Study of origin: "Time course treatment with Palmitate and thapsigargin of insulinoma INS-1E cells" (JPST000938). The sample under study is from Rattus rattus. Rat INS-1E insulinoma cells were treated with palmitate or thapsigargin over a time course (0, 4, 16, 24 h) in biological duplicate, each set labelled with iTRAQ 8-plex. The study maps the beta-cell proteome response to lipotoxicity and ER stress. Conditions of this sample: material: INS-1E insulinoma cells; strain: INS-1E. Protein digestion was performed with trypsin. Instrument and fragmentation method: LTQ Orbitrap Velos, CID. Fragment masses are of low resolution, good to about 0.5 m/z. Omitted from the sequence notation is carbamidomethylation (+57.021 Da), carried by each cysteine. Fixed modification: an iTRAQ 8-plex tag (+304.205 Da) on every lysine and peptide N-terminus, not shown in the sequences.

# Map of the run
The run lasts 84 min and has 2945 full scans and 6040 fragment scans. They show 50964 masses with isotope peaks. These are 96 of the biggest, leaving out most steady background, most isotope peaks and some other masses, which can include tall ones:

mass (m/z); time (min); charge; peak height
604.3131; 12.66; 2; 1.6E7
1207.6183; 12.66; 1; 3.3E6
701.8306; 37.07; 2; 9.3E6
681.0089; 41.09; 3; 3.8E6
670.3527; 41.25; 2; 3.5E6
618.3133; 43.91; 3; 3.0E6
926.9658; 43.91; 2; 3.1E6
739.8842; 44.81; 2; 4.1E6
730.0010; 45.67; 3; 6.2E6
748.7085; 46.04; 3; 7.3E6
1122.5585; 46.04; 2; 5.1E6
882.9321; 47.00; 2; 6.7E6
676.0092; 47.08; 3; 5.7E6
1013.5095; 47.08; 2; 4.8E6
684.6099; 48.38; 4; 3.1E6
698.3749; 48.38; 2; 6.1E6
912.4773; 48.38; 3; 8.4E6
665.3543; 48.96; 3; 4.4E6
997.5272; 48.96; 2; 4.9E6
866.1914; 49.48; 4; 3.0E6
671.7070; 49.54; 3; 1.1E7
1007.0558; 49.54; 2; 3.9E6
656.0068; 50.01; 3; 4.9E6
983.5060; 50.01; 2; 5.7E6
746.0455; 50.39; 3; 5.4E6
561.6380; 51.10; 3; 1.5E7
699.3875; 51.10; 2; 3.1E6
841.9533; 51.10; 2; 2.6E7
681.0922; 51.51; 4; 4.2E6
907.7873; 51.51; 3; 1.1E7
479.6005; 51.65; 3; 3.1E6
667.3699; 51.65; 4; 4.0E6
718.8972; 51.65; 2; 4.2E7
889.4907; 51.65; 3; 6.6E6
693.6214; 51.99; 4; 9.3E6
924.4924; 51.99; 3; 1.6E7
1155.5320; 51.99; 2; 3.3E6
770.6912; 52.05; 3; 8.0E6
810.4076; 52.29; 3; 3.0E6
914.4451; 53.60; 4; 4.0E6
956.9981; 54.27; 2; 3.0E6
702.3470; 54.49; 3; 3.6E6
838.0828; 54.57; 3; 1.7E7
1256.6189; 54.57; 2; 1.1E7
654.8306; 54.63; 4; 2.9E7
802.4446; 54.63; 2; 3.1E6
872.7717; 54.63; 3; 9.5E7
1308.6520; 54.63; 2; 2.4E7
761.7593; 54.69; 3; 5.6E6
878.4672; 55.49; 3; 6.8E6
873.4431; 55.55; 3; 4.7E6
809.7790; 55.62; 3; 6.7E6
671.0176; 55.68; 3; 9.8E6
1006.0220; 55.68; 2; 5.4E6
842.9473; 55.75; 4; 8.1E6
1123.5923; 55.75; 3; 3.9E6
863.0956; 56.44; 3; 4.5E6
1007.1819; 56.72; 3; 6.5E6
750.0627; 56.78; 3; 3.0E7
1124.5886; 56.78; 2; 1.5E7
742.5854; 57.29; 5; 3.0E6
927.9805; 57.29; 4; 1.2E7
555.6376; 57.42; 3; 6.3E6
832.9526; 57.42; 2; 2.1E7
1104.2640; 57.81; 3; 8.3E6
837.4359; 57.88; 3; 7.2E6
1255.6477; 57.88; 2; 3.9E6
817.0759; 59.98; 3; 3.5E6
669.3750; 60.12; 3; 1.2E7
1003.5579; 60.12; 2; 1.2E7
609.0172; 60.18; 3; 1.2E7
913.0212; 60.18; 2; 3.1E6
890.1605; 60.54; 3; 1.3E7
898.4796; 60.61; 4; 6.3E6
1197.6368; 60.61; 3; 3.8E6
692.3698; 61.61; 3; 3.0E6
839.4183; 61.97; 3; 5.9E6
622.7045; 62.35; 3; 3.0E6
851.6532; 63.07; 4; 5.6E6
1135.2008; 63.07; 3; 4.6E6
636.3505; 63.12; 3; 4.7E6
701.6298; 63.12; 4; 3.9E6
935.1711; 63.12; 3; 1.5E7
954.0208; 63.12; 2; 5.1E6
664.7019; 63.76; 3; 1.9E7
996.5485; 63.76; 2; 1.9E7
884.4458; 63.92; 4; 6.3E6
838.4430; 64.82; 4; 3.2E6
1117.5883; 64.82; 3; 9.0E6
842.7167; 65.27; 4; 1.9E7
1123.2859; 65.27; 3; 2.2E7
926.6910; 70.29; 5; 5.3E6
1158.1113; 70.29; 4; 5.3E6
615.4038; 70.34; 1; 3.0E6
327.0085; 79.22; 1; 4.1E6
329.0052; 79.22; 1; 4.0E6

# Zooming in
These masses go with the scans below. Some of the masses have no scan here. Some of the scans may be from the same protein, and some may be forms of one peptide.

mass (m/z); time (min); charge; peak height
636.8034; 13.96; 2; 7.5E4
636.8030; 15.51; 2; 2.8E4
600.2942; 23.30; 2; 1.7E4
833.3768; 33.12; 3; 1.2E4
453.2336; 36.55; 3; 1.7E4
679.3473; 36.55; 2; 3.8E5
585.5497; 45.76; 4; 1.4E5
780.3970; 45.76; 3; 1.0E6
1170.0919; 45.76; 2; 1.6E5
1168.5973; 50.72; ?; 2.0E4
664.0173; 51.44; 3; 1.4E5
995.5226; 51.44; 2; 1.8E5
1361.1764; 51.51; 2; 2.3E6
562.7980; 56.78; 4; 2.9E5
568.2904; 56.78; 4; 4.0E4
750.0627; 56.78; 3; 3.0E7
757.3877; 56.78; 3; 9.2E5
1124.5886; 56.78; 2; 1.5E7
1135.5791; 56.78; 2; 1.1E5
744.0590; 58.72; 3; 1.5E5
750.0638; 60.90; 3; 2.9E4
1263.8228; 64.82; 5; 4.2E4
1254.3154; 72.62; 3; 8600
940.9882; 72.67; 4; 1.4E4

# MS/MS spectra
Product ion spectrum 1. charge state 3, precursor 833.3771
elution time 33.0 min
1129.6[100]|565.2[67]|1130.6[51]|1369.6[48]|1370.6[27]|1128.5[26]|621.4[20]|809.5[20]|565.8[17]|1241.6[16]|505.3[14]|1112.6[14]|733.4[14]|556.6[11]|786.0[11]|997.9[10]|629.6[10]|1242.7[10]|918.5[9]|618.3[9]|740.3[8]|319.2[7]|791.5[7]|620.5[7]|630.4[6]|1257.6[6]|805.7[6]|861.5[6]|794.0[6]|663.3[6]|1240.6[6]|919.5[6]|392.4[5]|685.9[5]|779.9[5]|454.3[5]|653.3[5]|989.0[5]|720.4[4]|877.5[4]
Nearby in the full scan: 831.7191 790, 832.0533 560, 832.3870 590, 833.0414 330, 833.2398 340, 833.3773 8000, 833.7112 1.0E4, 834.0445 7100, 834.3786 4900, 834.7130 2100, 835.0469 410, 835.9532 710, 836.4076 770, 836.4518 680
Candidate: STCSCP[Oxidation]DLQPNGQDLGESGR (medium)
Ions assigned:
m/z 319.2: y3+
m/z 392.4: b1+
m/z 505.3: y5+
m/z 565.2: y11++
m/z 618.3: y6+
m/z 620.5: y12-H2O++
m/z 621.4: b8++
m/z 629.6: y12++
m/z 653.3: b3+
m/z 685.9: y13++
m/z 733.4: y7+
m/z 740.3: b4+
m/z 861.5: y8+
m/z 918.5: y9+
m/z 919.5: y9+ iso1
m/z 997.9: b15++
m/z 1112.6: y11-NH3+
m/z 1128.5: b7+
m/z 1129.6: y11+
m/z 1130.6: y11+ iso1
m/z 1240.6: y12-NH3+
m/z 1241.6: b8+
m/z 1242.7: b8+ iso1
m/z 1257.6: y12+
m/z 1369.6: b9+
m/z 1370.6: b9+ iso1

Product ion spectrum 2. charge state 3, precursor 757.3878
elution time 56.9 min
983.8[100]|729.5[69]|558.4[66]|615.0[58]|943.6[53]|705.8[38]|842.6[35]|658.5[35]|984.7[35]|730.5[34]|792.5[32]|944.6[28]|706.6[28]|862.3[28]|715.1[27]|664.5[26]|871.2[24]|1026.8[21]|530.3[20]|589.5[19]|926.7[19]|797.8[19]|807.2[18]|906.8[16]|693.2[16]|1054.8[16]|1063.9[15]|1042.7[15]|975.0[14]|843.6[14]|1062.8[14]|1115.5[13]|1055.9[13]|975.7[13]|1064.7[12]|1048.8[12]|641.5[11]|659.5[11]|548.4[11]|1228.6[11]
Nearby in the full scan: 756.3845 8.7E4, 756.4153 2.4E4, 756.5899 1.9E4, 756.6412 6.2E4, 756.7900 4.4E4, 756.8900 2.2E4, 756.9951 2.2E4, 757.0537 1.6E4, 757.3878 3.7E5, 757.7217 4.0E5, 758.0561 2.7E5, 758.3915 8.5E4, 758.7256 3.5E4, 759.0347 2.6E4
Candidate: NEEDATELVTLAQAVNAR with a sodium ion in place of a proton (+21.982 Da); the site is not settled (fairly high)
Ions assigned:
m/z 530.3: y5+
m/z 548.4: b2+
m/z 558.4: b7++
m/z 615.0: b8++
m/z 658.5: y6+
m/z 659.5: y6+ iso1
m/z 664.5: b9++
m/z 705.8: b10-H2O++
m/z 715.1: b10++
m/z 729.5: y7+
m/z 730.5: y7+ iso1
m/z 797.8: y15++
m/z 807.2: b12++
m/z 842.6: y8+
m/z 843.6: y8+ iso1
m/z 862.3: y16++ or b13-H2O++
m/z 871.2: b13++
m/z 906.8: b14++
m/z 926.7: y17++
m/z 943.6: y9+
m/z 944.6: y9+ iso1
m/z 1042.7: y10+
m/z 1048.8: b17++
m/z 1115.5: b7+
m/z 1228.6: b8+

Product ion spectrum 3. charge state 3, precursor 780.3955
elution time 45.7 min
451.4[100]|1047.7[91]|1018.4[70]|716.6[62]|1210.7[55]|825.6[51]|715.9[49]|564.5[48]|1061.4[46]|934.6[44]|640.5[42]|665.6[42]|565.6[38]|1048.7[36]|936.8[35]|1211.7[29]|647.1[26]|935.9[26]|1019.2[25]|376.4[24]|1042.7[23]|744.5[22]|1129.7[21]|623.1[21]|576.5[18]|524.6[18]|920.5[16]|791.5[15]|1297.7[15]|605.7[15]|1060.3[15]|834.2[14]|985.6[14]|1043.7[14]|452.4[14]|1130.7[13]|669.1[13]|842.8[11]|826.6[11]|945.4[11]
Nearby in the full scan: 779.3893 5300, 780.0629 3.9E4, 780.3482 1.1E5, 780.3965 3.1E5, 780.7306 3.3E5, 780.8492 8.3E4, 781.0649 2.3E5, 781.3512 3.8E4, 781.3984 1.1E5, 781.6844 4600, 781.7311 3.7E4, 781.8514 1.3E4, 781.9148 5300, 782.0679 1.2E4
Candidate: ASLN[Deamidated]GADIYSGCCTLK (fairly high)
Ions assigned:
m/z 376.4: b1+
m/z 451.4: y1+
m/z 452.4: y1+ iso1
m/z 524.6: b8++
m/z 564.5: y2+
m/z 576.5: b3+
m/z 640.5: b10-H2O++
m/z 647.1: y8++
m/z 665.6: y3+
m/z 669.1: b11-H2O++
m/z 825.6: y4+
m/z 826.6: y4+ iso1
m/z 934.6: b7+
m/z 945.4: b15++
m/z 985.6: y5+
m/z 1042.7: y6+
m/z 1043.7: y6+ iso1
m/z 1047.7: b8+
m/z 1048.7: b8+ iso1
m/z 1129.7: y7+
m/z 1130.7: y7+ iso1
m/z 1210.7: b9+
m/z 1211.7: b9+ iso1
m/z 1297.7: b10+

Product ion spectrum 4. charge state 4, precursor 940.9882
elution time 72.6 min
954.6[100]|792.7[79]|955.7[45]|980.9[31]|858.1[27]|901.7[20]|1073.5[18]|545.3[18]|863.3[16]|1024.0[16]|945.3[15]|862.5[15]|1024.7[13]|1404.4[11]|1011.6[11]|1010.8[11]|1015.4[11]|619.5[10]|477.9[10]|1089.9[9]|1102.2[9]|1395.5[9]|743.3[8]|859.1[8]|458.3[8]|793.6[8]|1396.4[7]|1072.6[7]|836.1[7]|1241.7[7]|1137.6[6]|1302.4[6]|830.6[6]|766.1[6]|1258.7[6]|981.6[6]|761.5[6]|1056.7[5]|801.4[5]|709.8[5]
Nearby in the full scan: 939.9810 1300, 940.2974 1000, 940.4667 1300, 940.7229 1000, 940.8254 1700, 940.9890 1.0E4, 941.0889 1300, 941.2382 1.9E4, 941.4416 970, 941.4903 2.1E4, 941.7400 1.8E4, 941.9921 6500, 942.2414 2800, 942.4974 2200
Candidate: AATAPLLEAVDNLSAFASNPEFSSVPAQISPEGR (fairly high)
Ions assigned:
m/z 458.3: y4+
m/z 477.9: y9++
m/z 545.3: y5+
m/z 619.5: b4+
m/z 792.7: b13++
m/z 836.1: b14++
m/z 858.1: y16++
m/z 901.7: y17++
m/z 945.3: b16++
m/z 954.6: y9+
m/z 955.7: y9+ iso1
m/z 980.9: b17++
m/z 1010.8: y19++
m/z 1015.4: b18-H2O++
m/z 1024.0: b18++
m/z 1089.9: y21++
m/z 1241.7: b10+
m/z 1258.7: b22-H2O++
m/z 1302.4: b23-H2O++
m/z 1395.5: b25-H2O++
m/z 1404.4: b25++

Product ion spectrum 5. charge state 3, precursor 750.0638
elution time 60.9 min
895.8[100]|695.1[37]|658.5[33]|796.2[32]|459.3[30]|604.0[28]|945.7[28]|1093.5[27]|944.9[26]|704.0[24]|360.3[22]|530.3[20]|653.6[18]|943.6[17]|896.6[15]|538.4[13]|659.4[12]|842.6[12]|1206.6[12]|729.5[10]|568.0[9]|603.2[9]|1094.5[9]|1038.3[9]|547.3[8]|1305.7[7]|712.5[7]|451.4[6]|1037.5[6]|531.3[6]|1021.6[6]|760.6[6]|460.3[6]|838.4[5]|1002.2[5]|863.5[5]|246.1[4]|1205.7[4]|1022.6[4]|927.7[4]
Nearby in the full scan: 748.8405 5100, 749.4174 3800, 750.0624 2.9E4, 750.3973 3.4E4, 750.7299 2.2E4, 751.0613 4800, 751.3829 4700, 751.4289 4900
Relative to scan 2, this peptide measures about 21.97 Da lighter. Recurring here: scan 2's y5+, y6+, y7+, y8+ and y9+. Moved by the same mass, divided by the ion's charge: that scan's b7+ to 1093.5, b7++ to 547.3, b8+ to 1206.6, b8++ to 604.0, b9++ to 653.6.
Candidate: NEEDATELVTLAQAVNAR (high)
Ions assigned:
m/z 246.1: y2+
m/z 360.3: y3+
m/z 459.3: y4+
m/z 460.3: y4+ iso1
m/z 530.3: y5+
m/z 547.3: b7++
m/z 604.0: b8++
m/z 653.6: b9++
m/z 658.5: y6+
m/z 695.1: b10-H2O++
m/z 704.0: b10++
m/z 712.5: y7-NH3+
m/z 729.5: y7+
m/z 760.6: b11++
m/z 796.2: b12++
m/z 842.6: y8+
m/z 863.5: b5+
m/z 895.8: b14++
m/z 943.6: y9+
m/z 944.9: b15++
m/z 1002.2: b16++
m/z 1037.5: b17++
m/z 1093.5: b7+
m/z 1094.5: b7+ iso1
m/z 1206.6: b8+
m/z 1305.7: b9+

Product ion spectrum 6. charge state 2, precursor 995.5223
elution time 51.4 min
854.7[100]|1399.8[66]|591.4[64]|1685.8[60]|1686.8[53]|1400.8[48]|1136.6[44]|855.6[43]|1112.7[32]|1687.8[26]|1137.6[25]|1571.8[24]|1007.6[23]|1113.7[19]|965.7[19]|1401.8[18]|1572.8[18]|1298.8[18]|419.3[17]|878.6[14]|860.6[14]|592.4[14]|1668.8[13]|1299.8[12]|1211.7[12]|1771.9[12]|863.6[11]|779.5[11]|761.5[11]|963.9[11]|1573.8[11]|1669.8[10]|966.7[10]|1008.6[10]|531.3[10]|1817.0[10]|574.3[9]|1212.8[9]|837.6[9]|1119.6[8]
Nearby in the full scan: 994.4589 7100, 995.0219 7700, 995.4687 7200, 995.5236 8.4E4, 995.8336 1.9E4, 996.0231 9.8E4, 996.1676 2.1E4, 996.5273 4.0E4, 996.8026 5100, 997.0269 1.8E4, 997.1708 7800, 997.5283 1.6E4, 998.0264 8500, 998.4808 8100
Candidate: NGDTSVEEPLLNLER (high)
Ions assigned:
m/z 419.3: b1+
m/z 531.3: y4+
m/z 574.3: b3-NH3+
m/z 591.4: b3+
m/z 592.4: b3+ iso1
m/z 761.5: b5-H2O+
m/z 779.5: b5+
m/z 837.6: y7-NH3+
m/z 854.7: y7+
m/z 855.6: y7+ iso1
m/z 860.6: b6-H2O+
m/z 878.6: b6+
m/z 1007.6: b7+
m/z 1008.6: b7+ iso1
m/z 1112.7: y9+
m/z 1113.7: y9+ iso1
m/z 1119.6: b8-NH3+
m/z 1136.6: b8+
m/z 1137.6: b8+ iso1
m/z 1211.7: y10+
m/z 1212.8: y10+ iso1
m/z 1298.8: y11+
m/z 1299.8: y11+ iso1
m/z 1399.8: y12+
m/z 1400.8: y12+ iso1
m/z 1571.8: y14+
m/z 1572.8: y14+ iso1

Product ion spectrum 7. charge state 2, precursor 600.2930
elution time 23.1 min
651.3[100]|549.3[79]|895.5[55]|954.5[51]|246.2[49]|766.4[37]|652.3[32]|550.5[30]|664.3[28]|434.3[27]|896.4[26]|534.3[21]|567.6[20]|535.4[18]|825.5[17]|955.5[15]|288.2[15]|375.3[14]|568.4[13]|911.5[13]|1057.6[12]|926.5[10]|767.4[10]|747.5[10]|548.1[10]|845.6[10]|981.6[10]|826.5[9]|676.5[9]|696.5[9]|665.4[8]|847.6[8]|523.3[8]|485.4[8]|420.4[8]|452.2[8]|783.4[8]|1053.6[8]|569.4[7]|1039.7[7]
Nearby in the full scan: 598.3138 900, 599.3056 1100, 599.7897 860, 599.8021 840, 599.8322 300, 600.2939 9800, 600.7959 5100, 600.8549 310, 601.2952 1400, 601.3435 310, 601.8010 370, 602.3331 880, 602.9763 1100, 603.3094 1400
Candidate: none found

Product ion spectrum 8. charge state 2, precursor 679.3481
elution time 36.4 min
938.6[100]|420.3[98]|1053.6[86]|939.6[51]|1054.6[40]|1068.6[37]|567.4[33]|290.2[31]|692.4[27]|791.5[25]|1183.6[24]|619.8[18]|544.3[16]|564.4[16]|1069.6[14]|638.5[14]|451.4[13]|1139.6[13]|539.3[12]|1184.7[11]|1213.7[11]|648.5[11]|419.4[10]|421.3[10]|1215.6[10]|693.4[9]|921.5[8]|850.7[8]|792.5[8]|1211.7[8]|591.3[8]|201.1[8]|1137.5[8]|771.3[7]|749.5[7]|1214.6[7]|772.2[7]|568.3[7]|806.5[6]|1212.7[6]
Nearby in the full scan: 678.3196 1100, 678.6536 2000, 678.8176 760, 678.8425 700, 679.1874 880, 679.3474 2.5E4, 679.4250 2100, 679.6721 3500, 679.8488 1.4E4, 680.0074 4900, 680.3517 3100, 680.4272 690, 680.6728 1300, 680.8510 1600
Candidate: DFVTTAEDR (high)
Ions assigned:
m/z 290.2: y2+
m/z 419.4: y3+
m/z 420.3: b1+
m/z 421.3: b1+ iso1
m/z 539.3: a2+
m/z 567.4: b2+
m/z 568.3: b2+ iso1
m/z 591.3: y5+
m/z 638.5: a3+
m/z 648.5: b3-H2O+
m/z 692.4: y6+
m/z 693.4: y6+ iso1
m/z 749.5: b4-H2O+
m/z 791.5: y7+
m/z 792.5: y7+ iso1
m/z 850.7: b5-H2O+
m/z 921.5: b6-H2O+ or y8-NH3+
m/z 938.6: y8+
m/z 1068.6: b7+
m/z 1069.6: b7+ iso1
m/z 1183.6: b8+
m/z 1184.7: b8+ iso1

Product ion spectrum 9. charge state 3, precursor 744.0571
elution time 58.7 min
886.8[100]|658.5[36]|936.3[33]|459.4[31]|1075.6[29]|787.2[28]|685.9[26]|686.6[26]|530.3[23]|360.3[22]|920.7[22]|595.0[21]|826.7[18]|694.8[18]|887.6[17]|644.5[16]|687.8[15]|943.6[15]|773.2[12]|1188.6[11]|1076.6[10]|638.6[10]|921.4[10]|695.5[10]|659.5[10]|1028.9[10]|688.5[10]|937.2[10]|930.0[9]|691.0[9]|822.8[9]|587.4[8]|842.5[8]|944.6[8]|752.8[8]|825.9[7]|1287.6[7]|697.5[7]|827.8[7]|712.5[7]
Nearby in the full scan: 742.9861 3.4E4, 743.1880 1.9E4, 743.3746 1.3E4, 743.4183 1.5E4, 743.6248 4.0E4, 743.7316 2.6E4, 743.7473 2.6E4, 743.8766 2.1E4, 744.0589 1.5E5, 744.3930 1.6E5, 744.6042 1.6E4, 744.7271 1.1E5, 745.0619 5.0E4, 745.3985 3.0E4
Candidate: NE[Dehydrated]EDATELVTLAQAVNAR (very low); NEE[Dehydrated]DATELVTLAQAVNAR (very low); NEEDAT[Dehydrated]ELVTLAQAVNAR (very low); NEED[Dehydrated]ATELVTLAQAVNAR (very low)
The fragments leave the site open.
Ions assigned for the leading candidate:
m/z 360.3: y3+
m/z 459.4: y4+
m/z 530.3: y5+ or b2+
m/z 595.0: b8++
m/z 644.5: b9++
m/z 658.5: y6+
m/z 685.9: b10-H2O++
m/z 694.8: b10++
m/z 712.5: y7-NH3+
m/z 787.2: b12++
m/z 842.5: y8+
m/z 886.8: b14++
m/z 936.3: b15++
m/z 943.6: y9+
m/z 944.6: y9+ iso1
m/z 1028.9: b17++
m/z 1075.6: b7+
m/z 1076.6: b7+ iso1
m/z 1188.6: b8+
m/z 1287.6: b9+

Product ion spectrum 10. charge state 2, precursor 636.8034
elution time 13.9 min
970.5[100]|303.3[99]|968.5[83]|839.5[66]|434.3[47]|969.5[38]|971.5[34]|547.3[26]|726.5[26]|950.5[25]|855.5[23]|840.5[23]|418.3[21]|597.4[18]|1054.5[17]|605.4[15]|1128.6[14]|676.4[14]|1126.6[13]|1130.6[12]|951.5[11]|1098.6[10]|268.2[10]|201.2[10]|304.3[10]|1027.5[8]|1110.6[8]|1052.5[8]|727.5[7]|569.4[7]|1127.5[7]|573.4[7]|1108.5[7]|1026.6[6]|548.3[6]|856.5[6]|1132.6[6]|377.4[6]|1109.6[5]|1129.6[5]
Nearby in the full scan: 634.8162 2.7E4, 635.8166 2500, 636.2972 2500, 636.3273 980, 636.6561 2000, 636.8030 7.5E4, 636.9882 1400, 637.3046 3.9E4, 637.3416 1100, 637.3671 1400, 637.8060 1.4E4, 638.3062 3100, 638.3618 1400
Candidate: EYEEDGAR (high)
Ions assigned:
m/z 303.3: y3+
m/z 418.3: y4+
m/z 434.3: b1+
m/z 547.3: y5+
m/z 548.3: y5+ iso1
m/z 569.4: a2+
m/z 597.4: b2+
m/z 676.4: y6+
m/z 726.5: b3+
m/z 727.5: b3+ iso1
m/z 839.5: y7+
m/z 840.5: y7+ iso1
m/z 855.5: b4+
m/z 856.5: b4+ iso1
m/z 970.5: b5+
m/z 971.5: b5+ iso1
m/z 1027.5: b6+
m/z 1098.6: b7+

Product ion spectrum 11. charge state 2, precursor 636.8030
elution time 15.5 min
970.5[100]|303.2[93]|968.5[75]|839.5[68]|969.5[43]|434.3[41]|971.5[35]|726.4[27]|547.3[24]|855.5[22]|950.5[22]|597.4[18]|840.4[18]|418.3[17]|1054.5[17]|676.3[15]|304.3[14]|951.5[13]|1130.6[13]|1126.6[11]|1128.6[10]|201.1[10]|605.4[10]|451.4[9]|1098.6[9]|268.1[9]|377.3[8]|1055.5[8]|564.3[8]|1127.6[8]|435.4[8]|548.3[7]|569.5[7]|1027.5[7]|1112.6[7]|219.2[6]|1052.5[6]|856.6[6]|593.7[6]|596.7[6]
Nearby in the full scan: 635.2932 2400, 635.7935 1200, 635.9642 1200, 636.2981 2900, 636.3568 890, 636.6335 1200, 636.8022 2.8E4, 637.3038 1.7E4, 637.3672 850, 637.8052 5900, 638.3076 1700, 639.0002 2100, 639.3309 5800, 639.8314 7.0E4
The same precursor as scan 10, but 2 min later. Recurring here: scan 10's b5+, b6+, b7+, y3+, y4+, y5+, y6+ and y7+.
Candidate: EYEEDGAR (high)
Ions assigned:
m/z 303.2: y3+
m/z 418.3: y4+
m/z 434.3: b1+
m/z 435.4: b1+ iso1
m/z 547.3: y5+
m/z 548.3: y5+ iso1
m/z 569.5: a2+
m/z 597.4: b2+
m/z 676.3: y6+
m/z 726.4: b3+
m/z 839.5: y7+
m/z 840.4: y7+ iso1
m/z 855.5: b4+
m/z 856.6: b4+ iso1
m/z 970.5: b5+
m/z 971.5: b5+ iso1
m/z 1027.5: b6+
m/z 1098.6: b7+

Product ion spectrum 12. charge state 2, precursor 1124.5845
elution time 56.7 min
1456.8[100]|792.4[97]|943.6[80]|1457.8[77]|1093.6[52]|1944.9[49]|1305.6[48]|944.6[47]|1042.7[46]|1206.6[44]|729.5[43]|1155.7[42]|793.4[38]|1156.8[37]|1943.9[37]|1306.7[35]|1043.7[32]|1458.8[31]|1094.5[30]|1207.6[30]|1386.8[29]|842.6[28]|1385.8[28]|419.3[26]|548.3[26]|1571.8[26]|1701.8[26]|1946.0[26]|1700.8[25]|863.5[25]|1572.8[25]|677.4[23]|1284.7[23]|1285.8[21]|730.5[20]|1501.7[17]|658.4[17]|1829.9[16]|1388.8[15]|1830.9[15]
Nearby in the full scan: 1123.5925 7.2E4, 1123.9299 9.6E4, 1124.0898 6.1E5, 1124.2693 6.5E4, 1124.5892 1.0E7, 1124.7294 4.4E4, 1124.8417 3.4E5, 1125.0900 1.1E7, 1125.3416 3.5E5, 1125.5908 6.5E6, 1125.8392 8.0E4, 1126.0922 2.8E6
Same neutral mass as scan 5, at another charge, but 4 min earlier. Shared peaks include scan 5's b5+, b7+, b8+, b9+, y6+, y7+, y8+ and y9+.
Candidate: NEEDATELVTLAQAVNAR (high)
Ions assigned:
m/z 419.3: b1+
m/z 548.3: b2+
m/z 658.4: y6+
m/z 677.4: b3+
m/z 729.5: y7+
m/z 730.5: y7+ iso1
m/z 792.4: b4+
m/z 793.4: b4+ iso1
m/z 842.6: y8+
m/z 863.5: b5+
m/z 943.6: y9+
m/z 944.6: y9+ iso1
m/z 1042.7: y10+
m/z 1043.7: y10+ iso1
m/z 1093.6: b7+
m/z 1094.5: b7+ iso1
m/z 1155.7: y11+
m/z 1156.8: y11+ iso1
m/z 1206.6: b8+
m/z 1207.6: b8+ iso1
m/z 1284.7: y12+
m/z 1285.8: y12+ iso1
m/z 1305.6: b9+
m/z 1306.7: b9+ iso1
m/z 1385.8: y13+
m/z 1386.8: y13+ iso1
m/z 1388.8: b10-H2O+
m/z 1456.8: y14+
m/z 1457.8: y14+ iso1
m/z 1501.7: b11-H2O+
m/z 1571.8: y15+
m/z 1572.8: y15+ iso1
m/z 1700.8: y16+ or b13-H2O+
m/z 1829.9: y17+
m/z 1830.9: y17+ iso1

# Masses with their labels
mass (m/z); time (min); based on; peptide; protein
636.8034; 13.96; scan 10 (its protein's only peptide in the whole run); EYEEDGAR; Actr1a (rests on one peptide)
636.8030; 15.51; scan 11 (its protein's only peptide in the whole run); EYEEDGAR; Actr1a (rests on one peptide)
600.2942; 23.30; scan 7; unlabelled; -
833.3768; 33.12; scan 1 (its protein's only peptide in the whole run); STCSCP[Oxidation]DLQPNGQDLGESGR (uncertain); Nrdc, if the peptide is right (rests on one peptide)
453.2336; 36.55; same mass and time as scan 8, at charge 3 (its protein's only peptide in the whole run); DFVTTAEDR; Plaa (rests on one peptide)
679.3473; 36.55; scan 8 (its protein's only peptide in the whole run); DFVTTAEDR; Plaa (rests on one peptide)
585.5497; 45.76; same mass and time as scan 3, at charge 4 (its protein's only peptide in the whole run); ASLN[Deamidated]GADIYSGCCTLK; Hnrnpl (rests on one peptide)
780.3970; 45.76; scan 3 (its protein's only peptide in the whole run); ASLN[Deamidated]GADIYSGCCTLK; Hnrnpl (rests on one peptide)
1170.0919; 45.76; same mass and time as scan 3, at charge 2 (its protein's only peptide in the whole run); ASLN[Deamidated]GADIYSGCCTLK; Hnrnpl (rests on one peptide)
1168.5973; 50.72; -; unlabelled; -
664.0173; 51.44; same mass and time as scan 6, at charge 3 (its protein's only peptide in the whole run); NGDTSVEEPLLNLER; Mrps34 (rests on one peptide)
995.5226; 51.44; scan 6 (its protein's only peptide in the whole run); NGDTSVEEPLLNLER; Mrps34 (rests on one peptide)
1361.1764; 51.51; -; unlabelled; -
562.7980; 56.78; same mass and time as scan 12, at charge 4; NEEDATELVTLAQAVNAR; Uba1
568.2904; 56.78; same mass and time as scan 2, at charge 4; NEEDATELVTLAQAVNAR + a sodium ion in place of a proton (+21.982 Da) (site open); Uba1
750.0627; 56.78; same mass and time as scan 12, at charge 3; NEEDATELVTLAQAVNAR; Uba1
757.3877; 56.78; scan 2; NEEDATELVTLAQAVNAR with a sodium ion in place of a proton (+21.982 Da) (unlocalised); Uba1
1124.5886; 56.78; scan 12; NEEDATELVTLAQAVNAR; Uba1
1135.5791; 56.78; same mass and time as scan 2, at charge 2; NEEDATELVTLAQAVNAR, carrying a sodium ion in place of a proton (+21.982 Da) at an undetermined site; Uba1
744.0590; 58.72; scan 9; NE[Dehydrated]EDATELVTLAQAVNAR (site uncertain); Uba1
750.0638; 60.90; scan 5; NEEDATELVTLAQAVNAR; Uba1
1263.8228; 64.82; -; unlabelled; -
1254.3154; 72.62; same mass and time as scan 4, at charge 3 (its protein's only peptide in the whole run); AATAPLLEAVDNLSAFASNPEFSSVPAQISPEGR; Tln1 (rests on one peptide)
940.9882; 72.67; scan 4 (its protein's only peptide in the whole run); AATAPLLEAVDNLSAFASNPEFSSVPAQISPEGR; Tln1 (rests on one peptide)